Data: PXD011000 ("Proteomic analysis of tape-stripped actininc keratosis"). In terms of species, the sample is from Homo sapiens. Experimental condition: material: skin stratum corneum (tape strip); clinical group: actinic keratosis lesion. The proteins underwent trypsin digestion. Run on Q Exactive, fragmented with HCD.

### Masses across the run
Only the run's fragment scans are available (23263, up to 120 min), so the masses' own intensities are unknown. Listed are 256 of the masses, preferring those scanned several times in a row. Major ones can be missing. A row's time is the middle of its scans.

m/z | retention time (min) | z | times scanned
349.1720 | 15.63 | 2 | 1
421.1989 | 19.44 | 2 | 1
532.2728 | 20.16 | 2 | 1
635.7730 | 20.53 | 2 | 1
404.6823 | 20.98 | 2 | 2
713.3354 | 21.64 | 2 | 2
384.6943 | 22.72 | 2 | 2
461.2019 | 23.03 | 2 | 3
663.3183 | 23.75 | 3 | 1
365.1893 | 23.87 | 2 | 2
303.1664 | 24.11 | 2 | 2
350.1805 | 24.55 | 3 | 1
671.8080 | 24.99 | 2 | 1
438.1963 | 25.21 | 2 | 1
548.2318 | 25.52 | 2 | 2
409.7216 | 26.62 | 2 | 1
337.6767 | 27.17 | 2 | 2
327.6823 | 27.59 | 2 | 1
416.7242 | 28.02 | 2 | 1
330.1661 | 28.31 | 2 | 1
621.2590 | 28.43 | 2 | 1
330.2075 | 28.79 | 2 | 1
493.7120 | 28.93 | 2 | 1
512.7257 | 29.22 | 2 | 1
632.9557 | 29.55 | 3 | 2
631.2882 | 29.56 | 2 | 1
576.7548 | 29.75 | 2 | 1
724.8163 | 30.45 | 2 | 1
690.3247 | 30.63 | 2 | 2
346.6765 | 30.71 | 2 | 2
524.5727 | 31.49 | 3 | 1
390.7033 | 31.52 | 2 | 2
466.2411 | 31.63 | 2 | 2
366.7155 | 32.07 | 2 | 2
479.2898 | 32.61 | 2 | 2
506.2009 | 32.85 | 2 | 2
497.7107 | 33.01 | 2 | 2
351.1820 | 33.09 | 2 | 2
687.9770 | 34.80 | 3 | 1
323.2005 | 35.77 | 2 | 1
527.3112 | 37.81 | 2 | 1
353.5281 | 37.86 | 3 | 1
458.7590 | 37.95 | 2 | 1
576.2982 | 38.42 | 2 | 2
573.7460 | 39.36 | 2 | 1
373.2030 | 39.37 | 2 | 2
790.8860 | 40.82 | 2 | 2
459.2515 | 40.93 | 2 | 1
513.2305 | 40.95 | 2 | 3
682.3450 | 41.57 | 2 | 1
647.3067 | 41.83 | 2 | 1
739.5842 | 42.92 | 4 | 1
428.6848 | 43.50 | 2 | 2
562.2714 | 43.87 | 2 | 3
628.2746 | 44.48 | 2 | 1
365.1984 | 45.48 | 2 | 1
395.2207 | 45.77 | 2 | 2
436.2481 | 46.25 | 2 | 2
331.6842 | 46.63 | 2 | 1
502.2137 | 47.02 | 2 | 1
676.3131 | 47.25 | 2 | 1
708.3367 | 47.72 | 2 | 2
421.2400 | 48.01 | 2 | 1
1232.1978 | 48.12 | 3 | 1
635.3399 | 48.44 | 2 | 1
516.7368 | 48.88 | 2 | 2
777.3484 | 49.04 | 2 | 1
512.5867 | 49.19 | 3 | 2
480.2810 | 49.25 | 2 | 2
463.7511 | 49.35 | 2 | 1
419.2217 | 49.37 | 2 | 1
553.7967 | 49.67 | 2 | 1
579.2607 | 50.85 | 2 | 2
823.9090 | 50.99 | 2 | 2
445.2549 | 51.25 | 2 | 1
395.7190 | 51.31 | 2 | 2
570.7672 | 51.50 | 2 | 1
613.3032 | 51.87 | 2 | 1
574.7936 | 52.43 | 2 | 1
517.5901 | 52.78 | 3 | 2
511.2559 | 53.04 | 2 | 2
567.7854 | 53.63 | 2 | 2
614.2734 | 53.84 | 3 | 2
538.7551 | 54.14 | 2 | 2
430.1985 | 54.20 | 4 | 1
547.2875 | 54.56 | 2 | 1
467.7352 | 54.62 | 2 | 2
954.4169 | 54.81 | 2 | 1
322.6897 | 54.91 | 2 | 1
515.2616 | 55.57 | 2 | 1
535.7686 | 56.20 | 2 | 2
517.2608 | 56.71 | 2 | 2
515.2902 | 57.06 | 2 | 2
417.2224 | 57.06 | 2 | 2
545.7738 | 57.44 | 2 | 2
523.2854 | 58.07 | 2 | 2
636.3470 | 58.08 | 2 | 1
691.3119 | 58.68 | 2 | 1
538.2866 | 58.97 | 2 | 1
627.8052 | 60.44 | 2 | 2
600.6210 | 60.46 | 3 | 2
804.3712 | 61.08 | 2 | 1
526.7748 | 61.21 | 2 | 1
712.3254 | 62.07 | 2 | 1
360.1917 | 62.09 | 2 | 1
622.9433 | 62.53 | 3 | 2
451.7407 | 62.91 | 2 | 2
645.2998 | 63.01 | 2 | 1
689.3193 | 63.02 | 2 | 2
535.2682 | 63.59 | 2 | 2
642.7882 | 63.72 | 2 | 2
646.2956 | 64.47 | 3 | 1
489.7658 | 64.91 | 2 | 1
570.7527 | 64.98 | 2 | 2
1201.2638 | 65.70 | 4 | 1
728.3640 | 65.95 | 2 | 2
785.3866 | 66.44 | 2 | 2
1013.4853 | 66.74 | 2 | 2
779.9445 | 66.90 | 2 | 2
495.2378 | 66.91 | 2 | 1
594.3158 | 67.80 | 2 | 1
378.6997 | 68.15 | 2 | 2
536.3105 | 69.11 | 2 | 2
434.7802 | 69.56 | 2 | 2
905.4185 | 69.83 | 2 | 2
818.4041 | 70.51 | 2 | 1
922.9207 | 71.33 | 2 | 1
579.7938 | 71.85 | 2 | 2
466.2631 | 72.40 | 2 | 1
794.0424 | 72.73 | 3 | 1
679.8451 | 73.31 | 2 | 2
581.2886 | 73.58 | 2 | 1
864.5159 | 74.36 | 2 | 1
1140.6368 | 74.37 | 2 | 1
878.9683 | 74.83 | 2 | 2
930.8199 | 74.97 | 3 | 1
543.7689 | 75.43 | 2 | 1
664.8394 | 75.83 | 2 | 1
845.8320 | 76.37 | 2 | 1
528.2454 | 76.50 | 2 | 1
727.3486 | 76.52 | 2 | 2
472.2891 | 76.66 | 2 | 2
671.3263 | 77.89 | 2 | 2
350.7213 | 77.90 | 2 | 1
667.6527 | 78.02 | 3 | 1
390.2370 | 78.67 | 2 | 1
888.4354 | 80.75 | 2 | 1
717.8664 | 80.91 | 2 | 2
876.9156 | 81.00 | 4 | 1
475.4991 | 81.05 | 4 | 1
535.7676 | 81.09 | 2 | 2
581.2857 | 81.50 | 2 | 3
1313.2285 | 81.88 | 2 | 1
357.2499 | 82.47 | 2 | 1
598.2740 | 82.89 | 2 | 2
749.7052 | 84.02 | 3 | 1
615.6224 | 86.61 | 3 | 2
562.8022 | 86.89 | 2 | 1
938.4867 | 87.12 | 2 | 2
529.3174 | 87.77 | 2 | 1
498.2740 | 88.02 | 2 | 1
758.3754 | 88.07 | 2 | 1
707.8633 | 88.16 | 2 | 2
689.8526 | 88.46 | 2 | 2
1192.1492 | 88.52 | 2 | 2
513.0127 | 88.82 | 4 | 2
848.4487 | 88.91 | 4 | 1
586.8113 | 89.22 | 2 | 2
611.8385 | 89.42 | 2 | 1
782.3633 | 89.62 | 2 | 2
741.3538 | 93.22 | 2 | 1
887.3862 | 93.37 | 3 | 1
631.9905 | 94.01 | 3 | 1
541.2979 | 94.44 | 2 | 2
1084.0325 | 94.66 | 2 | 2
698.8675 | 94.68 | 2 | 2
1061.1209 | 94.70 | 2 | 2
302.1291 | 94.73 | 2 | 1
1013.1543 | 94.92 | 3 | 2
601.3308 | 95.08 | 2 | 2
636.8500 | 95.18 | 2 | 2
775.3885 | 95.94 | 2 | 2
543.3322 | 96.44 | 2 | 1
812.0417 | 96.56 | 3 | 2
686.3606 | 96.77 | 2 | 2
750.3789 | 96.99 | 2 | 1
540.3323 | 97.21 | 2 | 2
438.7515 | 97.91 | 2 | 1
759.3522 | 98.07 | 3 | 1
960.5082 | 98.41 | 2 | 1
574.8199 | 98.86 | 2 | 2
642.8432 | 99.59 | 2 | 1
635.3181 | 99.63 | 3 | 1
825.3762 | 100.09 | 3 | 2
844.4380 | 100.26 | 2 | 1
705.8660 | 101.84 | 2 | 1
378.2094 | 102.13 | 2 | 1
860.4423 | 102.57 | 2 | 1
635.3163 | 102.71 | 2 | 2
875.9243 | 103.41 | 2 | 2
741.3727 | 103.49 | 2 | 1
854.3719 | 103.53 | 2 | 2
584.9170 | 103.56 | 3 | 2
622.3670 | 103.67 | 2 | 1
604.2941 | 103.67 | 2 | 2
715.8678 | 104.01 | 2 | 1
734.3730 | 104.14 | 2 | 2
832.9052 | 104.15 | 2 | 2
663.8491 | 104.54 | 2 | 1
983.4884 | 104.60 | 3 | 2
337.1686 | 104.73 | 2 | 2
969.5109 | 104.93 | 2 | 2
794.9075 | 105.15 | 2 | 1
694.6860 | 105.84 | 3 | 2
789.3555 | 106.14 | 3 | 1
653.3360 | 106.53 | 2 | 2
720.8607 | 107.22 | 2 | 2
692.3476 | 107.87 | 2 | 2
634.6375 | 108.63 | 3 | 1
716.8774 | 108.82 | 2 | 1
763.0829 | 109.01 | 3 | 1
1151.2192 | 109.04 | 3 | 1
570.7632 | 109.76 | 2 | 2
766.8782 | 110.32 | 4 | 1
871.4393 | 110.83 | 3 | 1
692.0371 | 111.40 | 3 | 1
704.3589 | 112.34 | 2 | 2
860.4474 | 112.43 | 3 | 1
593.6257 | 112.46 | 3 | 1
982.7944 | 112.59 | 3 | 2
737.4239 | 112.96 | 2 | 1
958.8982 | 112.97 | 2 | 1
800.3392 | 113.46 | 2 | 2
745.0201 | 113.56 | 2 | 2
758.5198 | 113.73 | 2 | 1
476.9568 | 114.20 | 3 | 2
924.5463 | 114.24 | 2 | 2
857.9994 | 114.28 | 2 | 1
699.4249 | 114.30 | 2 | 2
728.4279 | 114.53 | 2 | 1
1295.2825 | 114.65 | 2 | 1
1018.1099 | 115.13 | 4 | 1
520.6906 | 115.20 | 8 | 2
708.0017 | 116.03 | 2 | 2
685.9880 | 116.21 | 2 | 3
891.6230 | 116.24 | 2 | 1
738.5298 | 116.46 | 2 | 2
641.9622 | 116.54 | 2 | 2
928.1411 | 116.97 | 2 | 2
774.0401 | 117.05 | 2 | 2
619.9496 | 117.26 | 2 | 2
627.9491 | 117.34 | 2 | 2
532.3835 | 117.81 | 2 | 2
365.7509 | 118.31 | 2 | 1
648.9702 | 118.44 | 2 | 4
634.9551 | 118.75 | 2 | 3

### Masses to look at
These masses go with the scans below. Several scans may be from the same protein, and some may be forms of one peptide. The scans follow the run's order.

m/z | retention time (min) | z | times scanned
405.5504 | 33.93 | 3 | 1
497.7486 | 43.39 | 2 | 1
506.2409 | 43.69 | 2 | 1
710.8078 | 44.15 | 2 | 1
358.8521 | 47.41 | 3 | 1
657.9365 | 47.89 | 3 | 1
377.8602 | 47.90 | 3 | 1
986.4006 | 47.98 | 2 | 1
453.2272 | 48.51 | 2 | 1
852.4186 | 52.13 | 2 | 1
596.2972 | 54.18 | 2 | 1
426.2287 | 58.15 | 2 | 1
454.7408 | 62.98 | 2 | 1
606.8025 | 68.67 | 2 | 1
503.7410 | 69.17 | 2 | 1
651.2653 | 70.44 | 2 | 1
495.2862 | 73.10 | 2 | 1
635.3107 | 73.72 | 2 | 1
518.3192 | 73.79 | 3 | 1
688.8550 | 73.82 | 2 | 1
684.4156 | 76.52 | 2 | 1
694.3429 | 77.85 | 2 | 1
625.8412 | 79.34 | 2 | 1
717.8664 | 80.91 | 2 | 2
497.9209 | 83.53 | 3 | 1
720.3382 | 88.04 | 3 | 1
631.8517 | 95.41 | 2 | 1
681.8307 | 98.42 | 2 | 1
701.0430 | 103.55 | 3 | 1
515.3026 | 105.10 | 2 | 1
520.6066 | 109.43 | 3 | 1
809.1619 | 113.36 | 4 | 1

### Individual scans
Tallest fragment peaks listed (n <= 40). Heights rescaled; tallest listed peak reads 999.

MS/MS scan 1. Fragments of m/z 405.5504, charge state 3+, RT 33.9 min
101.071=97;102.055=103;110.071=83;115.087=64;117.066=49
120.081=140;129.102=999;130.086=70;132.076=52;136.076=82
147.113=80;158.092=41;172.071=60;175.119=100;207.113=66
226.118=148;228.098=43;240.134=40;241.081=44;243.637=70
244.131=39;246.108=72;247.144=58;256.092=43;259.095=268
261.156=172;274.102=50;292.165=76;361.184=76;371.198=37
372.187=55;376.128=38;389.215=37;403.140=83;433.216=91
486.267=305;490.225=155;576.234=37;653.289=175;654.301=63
Proposed peptides:
1. LKEEQTPQNK (90%)
Annotated peaks:
101.07 → immonium Q
102.06 → immonium E
129.10 → y1-H2O
130.09 → y1-NH3
147.11 → y1
243.64 → y4++
244.13 → y2-NH3
261.16 → y2
372.19 → y3-NH3
389.22 → y3
486.27 → y4

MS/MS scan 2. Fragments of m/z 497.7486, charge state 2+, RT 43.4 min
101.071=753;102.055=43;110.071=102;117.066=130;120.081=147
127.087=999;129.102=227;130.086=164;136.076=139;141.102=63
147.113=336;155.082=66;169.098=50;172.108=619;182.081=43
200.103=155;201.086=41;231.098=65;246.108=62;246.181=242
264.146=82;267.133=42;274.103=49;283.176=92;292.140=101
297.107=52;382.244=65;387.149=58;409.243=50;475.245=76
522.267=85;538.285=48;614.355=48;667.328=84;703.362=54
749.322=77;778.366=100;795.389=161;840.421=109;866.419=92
Proposed peptides:
1. (+57.02)-AAQEEYVK (85%)
Annotated peaks:
101.07 → a1
102.06 → immonium E
129.10 → y1-H2O
130.09 → y1-NH3
136.08 → immonium Y
147.11 → y1
172.11 → a2
200.10 → b2
246.18 → y2
387.15 → internal QEE
409.24 → y3
538.29 → y4
667.33 → y5
778.37 → y6-NH3
795.39 → y6
866.42 → y7

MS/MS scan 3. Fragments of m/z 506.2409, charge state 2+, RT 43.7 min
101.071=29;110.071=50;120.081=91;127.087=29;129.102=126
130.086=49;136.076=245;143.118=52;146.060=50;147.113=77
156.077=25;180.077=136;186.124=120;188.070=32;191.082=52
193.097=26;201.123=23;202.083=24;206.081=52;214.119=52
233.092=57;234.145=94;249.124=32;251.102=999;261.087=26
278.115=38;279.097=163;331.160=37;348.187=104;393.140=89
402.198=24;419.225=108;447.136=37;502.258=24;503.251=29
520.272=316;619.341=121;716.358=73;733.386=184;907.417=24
Proposed peptides:
1. DYNVTANSK (99%)
Annotated peaks:
129.10 → y1-H2O
130.09 → y1-NH3
136.08 → immonium Y
147.11 → y1
186.12 → internal NV-CO
201.12 → internal VT
202.08 → internal NS
214.12 → internal NV
234.15 → y2
251.10 → a2
261.09 → b2-H2O
278.12 → internal YN
279.10 → b2
331.16 → y3-NH3
348.19 → y3
393.14 → b3
402.20 → y4-NH3
419.23 → y4
502.26 → y5-H2O
503.25 → y5-NH3
520.27 → y5
619.34 → y6
716.36 → y7-NH3
733.39 → y7

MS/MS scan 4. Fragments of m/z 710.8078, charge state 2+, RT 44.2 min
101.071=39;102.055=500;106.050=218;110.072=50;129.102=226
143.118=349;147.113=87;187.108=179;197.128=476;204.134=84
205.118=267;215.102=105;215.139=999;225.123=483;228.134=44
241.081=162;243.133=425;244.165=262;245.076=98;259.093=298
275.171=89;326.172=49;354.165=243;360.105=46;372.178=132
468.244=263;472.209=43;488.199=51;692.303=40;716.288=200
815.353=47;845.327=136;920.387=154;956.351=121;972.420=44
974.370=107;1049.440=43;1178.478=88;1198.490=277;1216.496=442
Proposed peptides:
1. ELEEGGNKDEDVS (99%)
Annotated peaks:
102.06 → a1
106.05 → y1
187.11 → y2-H2O
205.12 → y2
215.10 → internal DV
215.14 → a2
225.12 → b2-H2O
241.08 → internal EE-H2O
243.13 → b2
245.08 → internal DE
259.09 → internal EE
354.17 → b3-H2O
360.11 → internal DED
372.18 → b3
488.20 → internal KDED
692.30 → y6
920.39 → y9
972.42 → b9
1049.44 → y10
1178.48 → y11
1198.49 → b11-H2O
1216.50 → b11

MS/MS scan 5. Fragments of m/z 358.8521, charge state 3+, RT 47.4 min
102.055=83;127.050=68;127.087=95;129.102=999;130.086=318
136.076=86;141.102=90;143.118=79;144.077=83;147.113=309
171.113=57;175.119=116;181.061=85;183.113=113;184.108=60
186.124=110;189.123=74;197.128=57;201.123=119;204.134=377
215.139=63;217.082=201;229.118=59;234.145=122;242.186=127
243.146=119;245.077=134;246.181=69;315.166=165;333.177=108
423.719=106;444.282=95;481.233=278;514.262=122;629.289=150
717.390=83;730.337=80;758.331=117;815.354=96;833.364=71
Proposed peptides:
1. LDELRDEGK (99%)
Annotated peaks:
102.06 → immonium E
129.10 → y1-H2O
130.09 → y1-NH3
147.11 → y1
186.12 → y2-H2O
201.12 → a2
204.13 → y2
229.12 → b2
315.17 → y3-H2O
333.18 → y3
423.72 → y7++
481.23 → y8++
514.26 → internal DELR
717.39 → y6

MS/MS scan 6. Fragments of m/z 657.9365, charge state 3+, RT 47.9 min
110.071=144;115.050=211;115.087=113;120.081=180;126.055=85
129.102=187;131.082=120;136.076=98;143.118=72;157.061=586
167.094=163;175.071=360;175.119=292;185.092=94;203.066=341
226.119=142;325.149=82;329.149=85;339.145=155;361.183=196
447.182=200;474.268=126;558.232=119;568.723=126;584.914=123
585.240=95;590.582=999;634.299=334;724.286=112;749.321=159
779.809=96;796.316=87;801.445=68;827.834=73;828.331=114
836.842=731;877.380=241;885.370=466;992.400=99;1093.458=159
Proposed peptides:
1. SDPPQC(+57.02)H(+57.02)TDQDC(+57.02)LGER (75%)
Annotated peaks:
110.07 → immonium H
175.07 → a2
175.12 → y1
203.07 → b2
226.12 → internal PQ
361.18 → y3
474.27 → y4
558.23 → y13+++
590.58 → y14+++
634.30 → y5
724.29 → y11++
749.32 → y6
779.81 → y12-NH3++
827.83 → y13-H2O++
828.33 → y13-NH3++
836.84 → y13++
877.38 → y7
885.37 → y14++
992.40 → y8
1093.46 → y9

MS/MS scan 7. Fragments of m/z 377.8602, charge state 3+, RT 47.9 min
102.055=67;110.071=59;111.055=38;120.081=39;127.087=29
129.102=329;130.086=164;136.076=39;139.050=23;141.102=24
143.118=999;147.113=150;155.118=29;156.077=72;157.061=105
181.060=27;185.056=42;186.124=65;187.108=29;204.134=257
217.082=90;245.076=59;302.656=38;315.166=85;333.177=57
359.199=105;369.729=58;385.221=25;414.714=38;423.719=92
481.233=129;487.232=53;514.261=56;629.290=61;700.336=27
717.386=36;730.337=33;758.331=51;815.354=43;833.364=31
Against scan 5, the neutral mass is about 57.02 Da heavier. Recurring here: that scan's y1, y2, y3, y6, y7++ and y8++.
Proposed peptides:
1. (+57.02)-LDELRDEGK (90%)
Annotated peaks:
102.06 → immonium E
129.10 → y1-H2O
130.09 → y1-NH3
143.12 → a1
147.11 → y1
186.12 → y2-H2O
187.11 → y2-NH3
204.13 → y2
217.08 → internal DE-CO
245.08 → internal DE
302.66 → y5++
315.17 → y3-H2O
333.18 → y3
359.20 → y6++
385.22 → internal LRD
414.71 → y7-H2O++
423.72 → y7++
481.23 → y8++
514.26 → internal DELR
717.39 → y6

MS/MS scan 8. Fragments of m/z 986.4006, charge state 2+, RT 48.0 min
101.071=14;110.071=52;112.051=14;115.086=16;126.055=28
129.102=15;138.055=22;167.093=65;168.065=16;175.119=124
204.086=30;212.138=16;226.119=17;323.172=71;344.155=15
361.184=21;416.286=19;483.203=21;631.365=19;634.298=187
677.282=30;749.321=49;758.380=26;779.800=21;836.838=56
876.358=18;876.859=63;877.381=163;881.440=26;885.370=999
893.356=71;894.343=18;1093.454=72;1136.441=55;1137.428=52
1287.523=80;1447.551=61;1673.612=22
Proposed peptides:
1. SDPPQC(+57.02)H(+57.02)TDQDC(+57.02)LGER (75%)
Annotated peaks:
101.07 → immonium Q
110.07 → immonium H
175.12 → y1
226.12 → internal PQ
323.17 → internal PPQ
344.16 → y3-NH3
361.18 → y3
483.20 → internal PPQC(+57.02)
634.30 → y5
677.28 → internal PPQC(+57.02)H(+57.02)
749.32 → y6
779.80 → y12-NH3++
836.84 → y13++
876.36 → y14-H2O++
876.86 → y14-NH3++
877.38 → y7
885.37 → y14++
1093.45 → y9
1287.52 → y10
1447.55 → y11

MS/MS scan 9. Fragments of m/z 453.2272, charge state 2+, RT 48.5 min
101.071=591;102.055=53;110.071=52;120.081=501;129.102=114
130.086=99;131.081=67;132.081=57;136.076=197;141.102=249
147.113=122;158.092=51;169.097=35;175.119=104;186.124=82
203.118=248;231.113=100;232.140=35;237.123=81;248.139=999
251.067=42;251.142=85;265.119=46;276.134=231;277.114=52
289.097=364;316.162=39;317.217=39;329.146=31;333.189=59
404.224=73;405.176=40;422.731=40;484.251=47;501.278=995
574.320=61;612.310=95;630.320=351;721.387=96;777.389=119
Proposed peptides:
1. (+57.02)-AFEPATGR (85%)
Annotated peaks:
101.07 → a1
102.06 → immonium E
120.08 → immonium F
141.10 → internal PA-CO
158.09 → y1-NH3
169.10 → internal PA
175.12 → y1
232.14 → y2
248.14 → a2
251.14 → y5++
276.13 → b2
316.16 → y3-NH3
333.19 → y3
404.22 → y4
405.18 → b3
484.25 → y5-NH3
501.28 → y5
612.31 → y6-H2O
630.32 → y6
777.39 → y7

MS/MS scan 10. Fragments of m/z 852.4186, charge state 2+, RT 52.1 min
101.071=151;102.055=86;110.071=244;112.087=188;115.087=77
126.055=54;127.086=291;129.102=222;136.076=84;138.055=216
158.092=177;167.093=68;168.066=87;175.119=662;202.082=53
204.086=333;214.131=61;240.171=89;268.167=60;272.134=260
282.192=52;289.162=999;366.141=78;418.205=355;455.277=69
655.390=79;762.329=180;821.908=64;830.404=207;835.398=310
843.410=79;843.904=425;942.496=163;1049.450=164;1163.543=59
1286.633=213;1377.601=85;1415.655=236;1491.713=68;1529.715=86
Proposed peptides:
1. (+57.02)-RLQSIGTENTEENR (85%)
Annotated peaks:
101.07 → immonium Q
102.06 → immonium E
112.09 → immonium R-NH3
158.09 → y1-NH3
175.12 → y1
214.13 → b1
272.13 → y2-NH3
289.16 → y2
418.21 → y3
455.28 → b3
655.39 → b5
762.33 → y6
843.41 → prec-H2O++
843.90 → prec-NH3++
942.50 → b8
1049.45 → y9
1286.63 → b11
1377.60 → y12
1415.66 → b12
1529.72 → b13

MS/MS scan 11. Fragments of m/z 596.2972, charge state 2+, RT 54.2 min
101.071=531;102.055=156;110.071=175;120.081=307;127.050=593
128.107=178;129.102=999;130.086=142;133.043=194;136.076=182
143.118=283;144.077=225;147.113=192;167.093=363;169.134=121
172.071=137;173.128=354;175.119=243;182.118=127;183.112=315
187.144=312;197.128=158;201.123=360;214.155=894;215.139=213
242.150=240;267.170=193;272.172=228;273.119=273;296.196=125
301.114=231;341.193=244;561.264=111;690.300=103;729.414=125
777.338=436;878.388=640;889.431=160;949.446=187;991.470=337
Proposed peptides:
1. VTLTSEEE(+57.02)AR (35%)
2. VTLTSEE(+57.02)EAR (35%)
Annotated peaks for the first candidate:
102.06 → immonium E
173.13 → a2
175.12 → y1
183.11 → b2-H2O
201.12 → b2
296.20 → b3-H2O
561.26 → y4
690.30 → y5
777.34 → y6
878.39 → y7
991.47 → y8

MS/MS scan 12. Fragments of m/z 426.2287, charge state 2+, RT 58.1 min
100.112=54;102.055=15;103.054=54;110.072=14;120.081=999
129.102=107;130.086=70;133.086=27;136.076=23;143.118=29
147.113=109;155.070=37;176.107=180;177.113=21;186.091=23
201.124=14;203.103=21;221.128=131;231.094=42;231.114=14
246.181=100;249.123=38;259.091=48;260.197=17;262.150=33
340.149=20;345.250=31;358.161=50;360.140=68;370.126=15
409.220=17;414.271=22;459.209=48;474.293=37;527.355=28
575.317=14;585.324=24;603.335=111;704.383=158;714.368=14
Proposed peptides:
1. FTEEVVK (99%)
Annotated peaks:
102.06 → immonium E
120.08 → immonium F
129.10 → y1-H2O
130.09 → y1-NH3
147.11 → y1
221.13 → a2
231.11 → b2-H2O
246.18 → y2
249.12 → b2
259.09 → internal EE
340.15 → internal EEV-H2O
345.25 → y3
358.16 → internal EEV
360.14 → internal TEE
459.21 → internal TEEV
474.29 → y4
585.32 → y5-H2O
603.34 → y5
704.38 → y6

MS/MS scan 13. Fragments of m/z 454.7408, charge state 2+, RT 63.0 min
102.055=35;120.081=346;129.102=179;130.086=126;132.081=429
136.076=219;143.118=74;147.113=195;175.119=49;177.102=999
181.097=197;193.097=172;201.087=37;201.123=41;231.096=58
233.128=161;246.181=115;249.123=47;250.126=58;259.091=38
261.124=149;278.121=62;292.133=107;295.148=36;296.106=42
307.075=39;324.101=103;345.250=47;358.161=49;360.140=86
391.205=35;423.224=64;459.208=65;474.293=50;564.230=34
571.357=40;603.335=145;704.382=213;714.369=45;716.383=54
Relative to scan 12, the neutral mass is about 57.02 Da heavier. Recurring here: that scan's y1, y2, y3, y4, y5 and y6.
Proposed peptides:
1. (+57.02)-FTEEVVK (85%)
Annotated peaks:
102.06 → immonium E
120.08 → immonium F
129.10 → y1-H2O
130.09 → y1-NH3
147.11 → y1
177.10 → a1
231.10 → internal TE
246.18 → y2
259.09 → internal EE
345.25 → y3
358.16 → internal EEV
360.14 → internal TEE
459.21 → internal TEEV
474.29 → y4
564.23 → b4
603.34 → y5
704.38 → y6

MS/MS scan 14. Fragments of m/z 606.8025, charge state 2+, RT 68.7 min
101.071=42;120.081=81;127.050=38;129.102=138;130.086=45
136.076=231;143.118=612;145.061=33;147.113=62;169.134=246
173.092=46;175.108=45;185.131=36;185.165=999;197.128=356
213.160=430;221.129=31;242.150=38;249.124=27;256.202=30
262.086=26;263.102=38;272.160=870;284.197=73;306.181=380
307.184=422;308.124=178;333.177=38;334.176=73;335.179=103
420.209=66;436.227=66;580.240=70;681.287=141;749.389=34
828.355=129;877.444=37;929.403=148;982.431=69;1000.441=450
Proposed peptides:
1. VIATFTC(+57.02)SGEK (99%)
Annotated peaks:
120.08 → immonium F
127.05 → internal SG-H2O
129.10 → y1-H2O
130.09 → y1-NH3
145.06 → internal SG
147.11 → y1
173.09 → internal AT
185.17 → a2
213.16 → b2
221.13 → internal TF-CO
249.12 → internal TF
256.20 → a3
262.09 → internal TC(+57.02)
284.20 → b3
333.18 → y3
420.21 → y4
580.24 → y5
681.29 → y6
828.36 → y7
929.40 → y8
982.43 → y9-H2O
1000.44 → y9

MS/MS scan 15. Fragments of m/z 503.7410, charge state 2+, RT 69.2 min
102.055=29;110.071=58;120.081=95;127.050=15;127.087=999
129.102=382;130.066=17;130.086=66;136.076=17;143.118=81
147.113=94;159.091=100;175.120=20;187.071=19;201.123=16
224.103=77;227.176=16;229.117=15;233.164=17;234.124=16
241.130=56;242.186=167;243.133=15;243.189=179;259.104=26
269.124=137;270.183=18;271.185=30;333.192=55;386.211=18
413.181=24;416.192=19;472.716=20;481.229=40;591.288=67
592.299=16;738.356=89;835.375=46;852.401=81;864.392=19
Proposed peptides:
1. (+57.02)-PNFSGNWK (90%)
Annotated peaks:
120.08 → immonium F
127.09 → a1
129.10 → y1-H2O
130.09 → y1-NH3
147.11 → y1
159.09 → immonium W
241.13 → a2
259.10 → internal SGN
269.12 → b2
333.19 → y2
416.19 → b3
591.29 → y5
738.36 → y6
835.38 → y7-NH3
852.40 → y7

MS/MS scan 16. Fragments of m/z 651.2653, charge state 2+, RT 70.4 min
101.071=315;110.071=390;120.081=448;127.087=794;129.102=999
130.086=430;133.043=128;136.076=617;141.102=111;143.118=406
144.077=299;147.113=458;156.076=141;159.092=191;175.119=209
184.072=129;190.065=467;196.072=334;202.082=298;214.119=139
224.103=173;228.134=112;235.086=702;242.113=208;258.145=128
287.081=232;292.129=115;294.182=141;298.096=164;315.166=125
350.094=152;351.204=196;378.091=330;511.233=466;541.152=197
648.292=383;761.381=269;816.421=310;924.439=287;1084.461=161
Proposed peptides:
1. (+57.02)-C(+57.02)C(+57.02)YLHC(+57.02)GFK (90%)
Annotated peaks:
110.07 → immonium H
120.08 → immonium F
129.10 → y1-H2O
130.09 → y1-NH3
133.04 → immonium C(cam)
136.08 → immonium Y
147.11 → y1
190.07 → a1
294.18 → y2
298.10 → internal HC(+57.02)
350.09 → a2
351.20 → y3
378.09 → b2
511.23 → y4
541.15 → b3
648.29 → y5
761.38 → y6
924.44 → y7
1084.46 → y8

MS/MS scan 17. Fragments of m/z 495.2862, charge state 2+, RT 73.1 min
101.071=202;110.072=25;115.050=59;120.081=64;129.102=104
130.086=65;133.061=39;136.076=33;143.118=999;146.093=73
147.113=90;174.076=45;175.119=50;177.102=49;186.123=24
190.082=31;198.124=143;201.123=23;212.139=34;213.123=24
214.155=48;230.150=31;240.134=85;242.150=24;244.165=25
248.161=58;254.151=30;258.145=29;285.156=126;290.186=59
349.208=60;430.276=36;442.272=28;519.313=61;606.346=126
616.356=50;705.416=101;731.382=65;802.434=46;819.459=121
Proposed peptides:
1. (+57.02)-INVSGLTTK (85%)
Annotated peaks:
129.10 → y1-H2O
130.09 → y1-NH3
143.12 → a1
147.11 → y1
230.15 → y2-H2O
240.13 → internal SGL-H2O
248.16 → y2
258.15 → internal SGL
285.16 → b2
349.21 → y3
519.31 → y5
606.35 → y6
705.42 → y7
802.43 → y8-NH3
819.46 → y8

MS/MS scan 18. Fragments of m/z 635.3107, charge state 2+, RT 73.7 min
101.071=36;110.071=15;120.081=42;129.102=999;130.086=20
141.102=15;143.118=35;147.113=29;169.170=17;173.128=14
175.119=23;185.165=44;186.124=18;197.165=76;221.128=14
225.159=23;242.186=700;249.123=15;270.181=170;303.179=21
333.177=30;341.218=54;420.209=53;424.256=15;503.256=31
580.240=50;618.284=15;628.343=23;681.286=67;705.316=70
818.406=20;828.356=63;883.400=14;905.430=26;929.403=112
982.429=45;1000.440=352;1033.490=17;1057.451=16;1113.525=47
Relative to scan 14, this peptide measures about 57.02 Da heavier. Shared peaks include that scan's y1, y3, y4, y5, y6, y7, y8 and y9. Moved by the same mass: that scan's b2 to 270.18, b3 to 341.22.
Proposed peptides:
1. (+57.02)-VIATFTC(+57.02)SGEK (80%)
Annotated peaks:
120.08 → immonium F
129.10 → a1
130.09 → y1-NH3
147.11 → y1
221.13 → internal TF-CO
242.19 → a2
249.12 → internal TF
270.18 → b2
333.18 → y3
341.22 → b3
420.21 → y4
424.26 → b4-H2O
580.24 → y5
681.29 → y6
828.36 → y7
929.40 → y8
982.43 → y9-H2O
1000.44 → y9
1113.53 → y10

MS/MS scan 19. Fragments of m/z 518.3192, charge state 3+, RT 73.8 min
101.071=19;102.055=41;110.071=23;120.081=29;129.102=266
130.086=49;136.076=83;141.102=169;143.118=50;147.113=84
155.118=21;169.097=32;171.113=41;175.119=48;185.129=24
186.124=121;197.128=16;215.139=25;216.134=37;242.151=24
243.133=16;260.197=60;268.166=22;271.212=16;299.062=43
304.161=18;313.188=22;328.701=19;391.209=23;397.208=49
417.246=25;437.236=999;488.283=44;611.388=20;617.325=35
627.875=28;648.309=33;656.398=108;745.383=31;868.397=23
Proposed peptides:
1. (+57.02)-KIAVAAASKPAVEIK (35%)
Annotated peaks:
102.06 → immonium E
129.10 → y1-H2O
130.09 → y1-NH3
141.10 → b2-H2O++
147.11 → y1
186.12 → b1
242.15 → internal AVA
260.20 → y2
268.17 → internal PAV
271.21 → a2
313.19 → internal SKP
328.70 → y6++
397.21 → internal PAVE
611.39 → b6
627.88 → y13++
656.40 → y6

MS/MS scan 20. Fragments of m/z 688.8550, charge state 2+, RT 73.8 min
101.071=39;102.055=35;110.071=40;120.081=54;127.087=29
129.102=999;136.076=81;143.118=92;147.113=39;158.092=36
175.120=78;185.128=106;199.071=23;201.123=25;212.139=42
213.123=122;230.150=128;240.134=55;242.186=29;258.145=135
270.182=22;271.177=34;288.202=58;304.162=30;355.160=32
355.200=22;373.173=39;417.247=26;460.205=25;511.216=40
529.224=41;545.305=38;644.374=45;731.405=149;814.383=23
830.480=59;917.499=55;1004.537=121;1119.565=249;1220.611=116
Proposed peptides:
1. (+57.02)-VTDSSVSVQLRE (85%)
Annotated peaks:
101.07 → immonium Q
102.06 → immonium E
129.10 → a1
230.15 → a2
240.13 → b2-H2O
258.15 → b2
304.16 → y2
355.16 → b3-H2O
373.17 → b3
417.25 → y3
460.21 → b4
529.22 → b5-H2O
545.31 → y4
644.37 → y5
731.41 → y6
830.48 → y7
917.50 → y8
1004.54 → y9
1119.57 → y10
1220.61 → y11

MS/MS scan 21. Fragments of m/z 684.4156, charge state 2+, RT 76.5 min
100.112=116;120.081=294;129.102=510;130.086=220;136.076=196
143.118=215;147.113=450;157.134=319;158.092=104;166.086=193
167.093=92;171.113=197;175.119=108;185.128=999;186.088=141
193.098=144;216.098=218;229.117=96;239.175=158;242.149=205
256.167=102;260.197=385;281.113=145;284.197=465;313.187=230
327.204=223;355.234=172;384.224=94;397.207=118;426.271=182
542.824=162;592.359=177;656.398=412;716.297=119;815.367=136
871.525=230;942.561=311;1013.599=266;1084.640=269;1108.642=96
Proposed peptides:
1. IAVAAASKPAVEIK (99%)
Annotated peaks:
129.10 → y1-H2O
130.09 → y1-NH3
143.12 → internal AV-CO
147.11 → y1
157.13 → a2
171.11 → internal AV
185.13 → b2
229.12 → internal VE
242.15 → internal AVA
260.20 → y2
284.20 → b3
313.19 → internal SKP
355.23 → b4
384.22 → internal ASKP
397.21 → internal PAVE
426.27 → b5
542.82 → y11++
592.36 → y12++
656.40 → y6
871.53 → y8
942.56 → y9
1013.60 → y10
1084.64 → y11
1108.64 → b12

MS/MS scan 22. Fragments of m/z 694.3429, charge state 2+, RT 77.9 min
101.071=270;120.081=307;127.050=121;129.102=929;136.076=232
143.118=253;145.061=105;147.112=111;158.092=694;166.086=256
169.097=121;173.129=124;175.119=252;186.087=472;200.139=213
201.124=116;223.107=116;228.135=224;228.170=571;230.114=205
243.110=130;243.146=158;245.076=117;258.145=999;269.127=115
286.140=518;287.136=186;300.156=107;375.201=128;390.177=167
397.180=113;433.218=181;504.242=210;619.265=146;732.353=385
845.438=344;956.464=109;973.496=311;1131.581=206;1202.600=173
Proposed peptides:
1. (+57.02)-GATQQILDEAER (70%)
Annotated peaks:
101.07 → immonium Q
158.09 → a2
175.12 → y1
186.09 → b2
269.13 → b3-H2O
287.14 → b3
375.20 → y3
397.18 → b4-H2O
504.24 → y4
619.27 → y5
732.35 → y6
845.44 → y7
956.46 → y8-NH3
973.50 → y8
1202.60 → y10

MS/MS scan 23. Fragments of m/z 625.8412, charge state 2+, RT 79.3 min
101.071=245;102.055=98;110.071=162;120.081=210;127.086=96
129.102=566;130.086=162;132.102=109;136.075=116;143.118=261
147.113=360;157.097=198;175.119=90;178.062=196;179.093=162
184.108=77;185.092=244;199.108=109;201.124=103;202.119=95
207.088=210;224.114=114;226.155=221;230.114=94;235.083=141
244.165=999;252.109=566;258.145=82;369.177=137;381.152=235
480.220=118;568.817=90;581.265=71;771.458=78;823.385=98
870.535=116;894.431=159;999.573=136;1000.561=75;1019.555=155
Proposed peptides:
1. (+57.02)-GHEVTLEALPK (80%)
2. GH(+57.02)EVTLEALPK (5%)
Annotated peaks for the first candidate:
102.06 → immonium E
110.07 → immonium H
129.10 → y1-H2O
130.09 → y1-NH3
147.11 → y1
201.12 → internal VT
224.11 → a2
226.16 → y2-H2O
244.17 → y2
252.11 → b2
381.15 → b3
480.22 → b4
568.82 → y10++
581.27 → b5
771.46 → y7
870.54 → y8
894.43 → b8
999.57 → y9

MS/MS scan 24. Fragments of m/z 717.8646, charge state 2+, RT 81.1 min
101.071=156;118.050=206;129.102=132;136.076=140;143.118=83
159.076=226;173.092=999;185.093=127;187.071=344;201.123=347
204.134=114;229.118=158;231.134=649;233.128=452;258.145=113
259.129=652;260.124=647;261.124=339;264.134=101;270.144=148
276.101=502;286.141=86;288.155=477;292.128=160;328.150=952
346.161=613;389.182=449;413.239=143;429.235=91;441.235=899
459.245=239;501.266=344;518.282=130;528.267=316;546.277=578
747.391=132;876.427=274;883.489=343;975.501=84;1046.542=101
Proposed peptides:
1. PYQYPALTPEQK (90%)
Annotated peaks:
101.07 → immonium Q
129.10 → y1-H2O
136.08 → immonium Y
233.13 → a2
258.15 → y2-NH3
261.12 → b2
389.18 → b3
501.27 → y4
883.49 → y8
1046.54 → y9

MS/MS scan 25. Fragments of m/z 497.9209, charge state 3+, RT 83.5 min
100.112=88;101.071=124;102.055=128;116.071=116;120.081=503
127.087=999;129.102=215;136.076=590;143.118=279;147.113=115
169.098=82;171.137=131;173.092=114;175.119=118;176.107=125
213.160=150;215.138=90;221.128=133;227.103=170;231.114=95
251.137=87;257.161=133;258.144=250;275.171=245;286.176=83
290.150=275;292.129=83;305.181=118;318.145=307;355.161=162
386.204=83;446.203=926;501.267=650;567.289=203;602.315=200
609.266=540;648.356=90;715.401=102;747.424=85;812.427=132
Against scan 24, this peptide measures about 57.03 Da heavier. Recurring here: scan 24's y4. Moved by the same mass: that scan's b2 to 318.15, b3 to 446.20.
Proposed peptides:
1. (+57.02)-PYQYPALTPEQK (75%)
Annotated peaks:
101.07 → immonium Q
102.06 → immonium E
127.09 → a1
129.10 → y1-H2O
136.08 → immonium Y
147.11 → y1
169.10 → internal PA
215.14 → internal LT
227.10 → internal PE
251.14 → y4++
257.16 → y2-H2O
258.14 → y2-NH3
275.17 → y2
286.18 → internal ALT
290.15 → a2
292.13 → internal YQ
318.15 → b2
355.16 → internal PEQ
386.20 → y3-H2O
446.20 → b3
501.27 → y4
602.32 → y5
609.27 → b4
715.40 → y6

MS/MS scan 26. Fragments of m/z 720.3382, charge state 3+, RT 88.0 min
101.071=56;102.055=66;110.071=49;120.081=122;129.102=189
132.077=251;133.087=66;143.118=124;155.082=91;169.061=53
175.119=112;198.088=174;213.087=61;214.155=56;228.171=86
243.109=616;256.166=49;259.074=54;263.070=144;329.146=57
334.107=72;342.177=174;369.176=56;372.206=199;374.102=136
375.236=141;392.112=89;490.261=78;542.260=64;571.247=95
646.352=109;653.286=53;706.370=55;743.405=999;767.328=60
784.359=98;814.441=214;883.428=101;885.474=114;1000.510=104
Proposed peptides:
1. (+57.02)-GQVGGDVNVEM(+15.99)DAAPGVDLSR (70%)
Annotated peaks:
101.07 → immonium Q
102.06 → immonium E
155.08 → internal PG
175.12 → y1
243.11 → b2
263.07 → internal M(+15.99)D
329.15 → internal DVN
334.11 → internal M(+15.99)DA
342.18 → b3
369.18 → internal PGVD
372.21 → y7++
374.10 → internal EM(+15.99)D-H2O
375.24 → y3
392.11 → internal EM(+15.99)D
490.26 → y4
571.25 → b6
646.35 → y6
653.29 → b7-NH3
743.41 → y7
767.33 → b8-NH3
784.36 → b8
814.44 → y8
883.43 → b9
885.47 → y9
1000.51 → y10

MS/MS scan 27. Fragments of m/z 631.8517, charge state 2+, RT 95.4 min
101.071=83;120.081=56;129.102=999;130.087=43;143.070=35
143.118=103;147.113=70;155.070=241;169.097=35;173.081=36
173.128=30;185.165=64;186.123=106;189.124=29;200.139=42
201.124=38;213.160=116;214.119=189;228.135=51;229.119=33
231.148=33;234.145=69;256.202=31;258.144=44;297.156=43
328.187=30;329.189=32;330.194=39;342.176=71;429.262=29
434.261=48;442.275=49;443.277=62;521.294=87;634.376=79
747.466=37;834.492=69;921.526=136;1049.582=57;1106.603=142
Proposed peptides:
1. (+57.02)-VGQSSLLSSLSK (85%)
Annotated peaks:
101.07 → immonium Q
129.10 → a1
130.09 → y1-NH3
147.11 → y1
173.13 → internal SL-CO
186.12 → a2
201.12 → internal SL
214.12 → b2
234.15 → y2
342.18 → b3
434.26 → y4
521.29 → y5
634.38 → y6
747.47 → y7
834.49 → y8
921.53 → y9
1049.58 → y10
1106.60 → y11

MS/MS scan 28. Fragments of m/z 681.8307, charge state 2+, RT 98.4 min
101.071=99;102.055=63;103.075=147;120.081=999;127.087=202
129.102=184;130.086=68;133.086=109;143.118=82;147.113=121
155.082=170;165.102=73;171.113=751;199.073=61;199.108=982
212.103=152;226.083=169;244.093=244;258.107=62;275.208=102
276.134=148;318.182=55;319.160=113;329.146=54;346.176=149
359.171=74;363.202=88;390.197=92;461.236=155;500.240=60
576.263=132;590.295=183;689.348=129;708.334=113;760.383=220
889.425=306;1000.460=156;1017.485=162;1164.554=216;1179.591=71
Proposed peptides:
1. (+26.02)-TAFQEALDAAGDK (70%)
Annotated peaks:
101.07 → immonium Q
102.06 → immonium E
120.08 → immonium F
129.10 → y1-H2O
130.09 → y1-NH3
147.11 → y1
171.11 → a2
199.11 → b2
244.09 → internal AGD
258.11 → internal QE
276.13 → internal FQ
318.18 → a3
319.16 → y3
329.15 → internal QEA
346.18 → b3
390.20 → y4
461.24 → y5
500.24 → y10-H2O++
576.26 → y6
689.35 → y7
760.38 → y8
889.43 → y9
1000.46 → y10-NH3
1017.49 → y10
1164.55 → y11

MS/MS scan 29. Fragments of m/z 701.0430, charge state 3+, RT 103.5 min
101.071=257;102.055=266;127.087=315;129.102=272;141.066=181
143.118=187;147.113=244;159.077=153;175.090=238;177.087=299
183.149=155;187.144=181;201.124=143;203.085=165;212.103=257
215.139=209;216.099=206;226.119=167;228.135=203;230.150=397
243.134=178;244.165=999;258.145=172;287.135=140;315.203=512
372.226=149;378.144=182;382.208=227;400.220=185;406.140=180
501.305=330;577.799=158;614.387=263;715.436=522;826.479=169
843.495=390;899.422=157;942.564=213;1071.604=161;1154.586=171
Proposed peptides:
1. GTAGLSQNSTLEVQTLSVAPK (99%)
Annotated peaks:
101.07 → immonium Q
102.06 → immonium E
129.10 → y1-H2O
141.07 → b2-H2O
147.11 → y1
159.08 → b2
187.14 → internal TL-CO
201.12 → internal LS
212.10 → b3-H2O
215.14 → internal TL
216.10 → internal SQ
228.14 → internal VQ
243.13 → internal LE
244.17 → y2
258.15 → internal GLS
287.14 → b4
315.20 → y3
372.23 → a5
382.21 → b5-H2O
400.22 → b5
501.31 → y5
614.39 → y6
715.44 → y7
843.50 → y8
899.42 → b10-H2O
942.56 → y9
1071.60 → y10

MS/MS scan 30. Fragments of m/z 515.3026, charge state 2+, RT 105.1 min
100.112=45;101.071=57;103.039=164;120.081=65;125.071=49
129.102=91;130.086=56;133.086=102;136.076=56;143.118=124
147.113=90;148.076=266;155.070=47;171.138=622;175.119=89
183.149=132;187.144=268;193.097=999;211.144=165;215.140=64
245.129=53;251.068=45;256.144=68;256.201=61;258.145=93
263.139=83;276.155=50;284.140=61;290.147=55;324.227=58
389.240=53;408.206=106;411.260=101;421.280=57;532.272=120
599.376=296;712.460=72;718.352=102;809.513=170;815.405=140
Proposed peptides:
1. (+57.02)-YPLPLIEK (90%)
Annotated peaks:
129.10 → y1-H2O
130.09 → y1-NH3
136.08 → immonium Y
147.11 → y1
193.10 → a1
258.15 → y2-H2O
276.16 → y2
290.15 → a2
324.23 → internal LPL
389.24 → y3
421.28 → internal PLPL
599.38 → y5
712.46 → y6
809.51 → y7

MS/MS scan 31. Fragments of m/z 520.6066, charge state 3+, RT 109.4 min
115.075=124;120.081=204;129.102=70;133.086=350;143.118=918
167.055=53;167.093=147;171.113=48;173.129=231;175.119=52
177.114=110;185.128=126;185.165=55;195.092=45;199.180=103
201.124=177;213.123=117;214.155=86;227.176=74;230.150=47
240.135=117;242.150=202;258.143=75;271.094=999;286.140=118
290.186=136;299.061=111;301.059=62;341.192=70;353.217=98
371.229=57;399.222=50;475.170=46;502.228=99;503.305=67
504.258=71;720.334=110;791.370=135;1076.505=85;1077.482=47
Proposed peptides:
1. LLGSID(+57.02)IDHTQYK (30%)
2. LLGSIDIDH(+57.02)TQYK (5%)
Annotated peaks for the first candidate:
129.10 → y1-H2O
199.18 → a2
227.18 → b2
353.22 → b4-H2O
371.23 → b4
791.37 → y6
1076.51 → y8

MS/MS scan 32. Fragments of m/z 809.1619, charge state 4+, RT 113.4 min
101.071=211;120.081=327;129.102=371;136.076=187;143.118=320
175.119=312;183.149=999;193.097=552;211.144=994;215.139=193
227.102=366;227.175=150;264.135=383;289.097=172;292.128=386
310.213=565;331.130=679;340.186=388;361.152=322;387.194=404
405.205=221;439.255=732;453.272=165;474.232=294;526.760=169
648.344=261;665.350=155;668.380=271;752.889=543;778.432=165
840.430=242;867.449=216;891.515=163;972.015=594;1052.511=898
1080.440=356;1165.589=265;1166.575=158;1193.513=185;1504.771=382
Proposed peptides:
1. (+57.02)-YASIC(+57.02)QQNGIVPIVEPEILPDGDHDLKR (35%)
Annotated peaks:
101.07 → immonium Q
136.08 → immonium Y
175.12 → y1
183.15 → internal PI-CO
193.10 → a1
211.14 → internal PI
227.10 → internal EP
227.18 → internal IL
264.14 → a2
289.10 → internal C(+57.02)Q
292.13 → b2
310.21 → internal IVP
340.19 → internal PEI
361.15 → b3-H2O
439.26 → internal PIVE
453.27 → internal PEIL
474.23 → b4-H2O
526.76 → y9++
648.34 → y17+++
665.35 → internal PIVEPE
668.38 → y5
752.89 → y13++
840.43 → y7
972.02 → y17++
1052.51 → y9
1165.59 → y10
1504.77 → y13

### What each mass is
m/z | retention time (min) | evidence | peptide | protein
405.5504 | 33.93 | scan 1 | LKEEQTPQNK | LDHA
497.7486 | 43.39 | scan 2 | (+57.02)-AAQEEYVK | ALDOA
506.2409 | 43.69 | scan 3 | DYNVTANSK | LDHA
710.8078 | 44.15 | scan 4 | ELEEGGNKDEDVS | WFDC12
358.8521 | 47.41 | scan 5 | LDELRDEGK | ALB
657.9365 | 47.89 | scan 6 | SDPPQC(+57.02)H(+57.02)TDQDC(+57.02)LGER (uncertain) | WFDC12, if the peptide is right
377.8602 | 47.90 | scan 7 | (+57.02)-LDELRDEGK | ALB
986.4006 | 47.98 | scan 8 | SDPPQC(+57.02)H(+57.02)TDQDC(+57.02)LGER (uncertain) | WFDC12, if the peptide is right
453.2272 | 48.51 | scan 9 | (+57.02)-AFEPATGR | ALDH9A1
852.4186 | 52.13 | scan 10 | (+57.02)-RLQSIGTENTEENR | ALDOA
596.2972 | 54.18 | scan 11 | VTLTSEEE(+57.02)AR (only a guess) | LDHA, if the peptide is right
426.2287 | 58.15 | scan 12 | FTEEVVK | ALDH9A1
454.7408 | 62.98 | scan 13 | (+57.02)-FTEEVVK | ALDH9A1
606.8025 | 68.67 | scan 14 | VIATFTC(+57.02)SGEK | ALDH9A1
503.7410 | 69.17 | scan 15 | (+57.02)-PNFSGNWK | CRABP2
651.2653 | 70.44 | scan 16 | (+57.02)-C(+57.02)C(+57.02)YLHC(+57.02)GFK | WFDC12
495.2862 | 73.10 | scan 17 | (+57.02)-INVSGLTTK | GOT1
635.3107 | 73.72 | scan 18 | (+57.02)-VIATFTC(+57.02)SGEK (uncertain) | ALDH9A1, if the peptide is right
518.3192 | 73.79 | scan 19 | (+57.02)-KIAVAAASKPAVEIK (only a guess) | CRABP2, if the peptide is right
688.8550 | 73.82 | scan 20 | (+57.02)-VTDSSVSVQLRE | NCCRP1
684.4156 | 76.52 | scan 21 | IAVAAASKPAVEIK | CRABP2
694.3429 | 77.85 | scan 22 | (+57.02)-GATQQILDEAER (uncertain) | CCT2, if the peptide is right
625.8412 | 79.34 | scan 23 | (+57.02)-GHEVTLEALPK (site uncertain) | GSDMA
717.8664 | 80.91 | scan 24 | PYQYPALTPEQK | ALDOA
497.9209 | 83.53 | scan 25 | (+57.02)-PYQYPALTPEQK (uncertain) | ALDOA, if the peptide is right
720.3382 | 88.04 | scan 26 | (+57.02)-GQVGGDVNVEM(+15.99)DAAPGVDLSR (uncertain) | KRT14 (or a close relative), if the peptide is right
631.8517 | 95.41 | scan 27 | (+57.02)-VGQSSLLSSLSK | GSDMA
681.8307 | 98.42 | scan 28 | (+26.02)-TAFQEALDAAGDK (uncertain) | TXN, if the peptide is right
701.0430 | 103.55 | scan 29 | GTAGLSQNSTLEVQTLSVAPK | GSDMA
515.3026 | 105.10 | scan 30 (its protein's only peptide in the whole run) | (+57.02)-YPLPLIEK | CYB5R2 (rests on one peptide)
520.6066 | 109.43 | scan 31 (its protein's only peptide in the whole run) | LLGSID(+57.02)IDHTQYK (only a guess) | MYH1, if the peptide is right (rests on one peptide)
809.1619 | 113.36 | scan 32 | (+57.02)-YASIC(+57.02)QQNGIVPIVEPEILPDGDHDLKR (only a guess) | ALDOA (or a close relative), if the peptide is right

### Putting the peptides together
- Scans 1 and 3: 2 peptides of L-lactate dehydrogenase A chain (LDHA, P00338). These scans cover residues 13-22 and 82-90 of its 332 residues. Scan 11 may belong here too.
- Scans 2, 10 and 24: 3 peptides of Fructose-bisphosphate aldolase A (ALDOA, P04075). These scans cover residues 2-13, 43-56 and 323-330 of its 364 residues. Scans 25 and 32 may belong here too.
- Scans 4 and 16: 2 peptides of WAP four-disulfide core domain protein 12 (WFDC12, Q8WWY7). These scans cover residues 61-69 and 76-88 of its 111 residues. Scans 6 and 8 may belong here too.
- Scans 9, 12, 13 and 14: 3 peptides of 4-trimethylaminobutyraldehyde dehydrogenase (ALDH9A1, P49189). These scans cover residues 31-49 and 304-310 of its 494 residues. Scan 18 may belong here too.
- Scans 15 and 21: 2 peptides of Cellular retinoic acid-binding protein 2 (CRABP2, P29373). These scans cover residues 2-9 and 32-45 of its 138 residues. Scan 19 may belong here too.
- Scans 23, 27 and 29: 3 peptides of Gasdermin-A (GSDMA, Q96QA5). These scans cover residues 103-123, 277-288 and 310-320 of its 445 residues.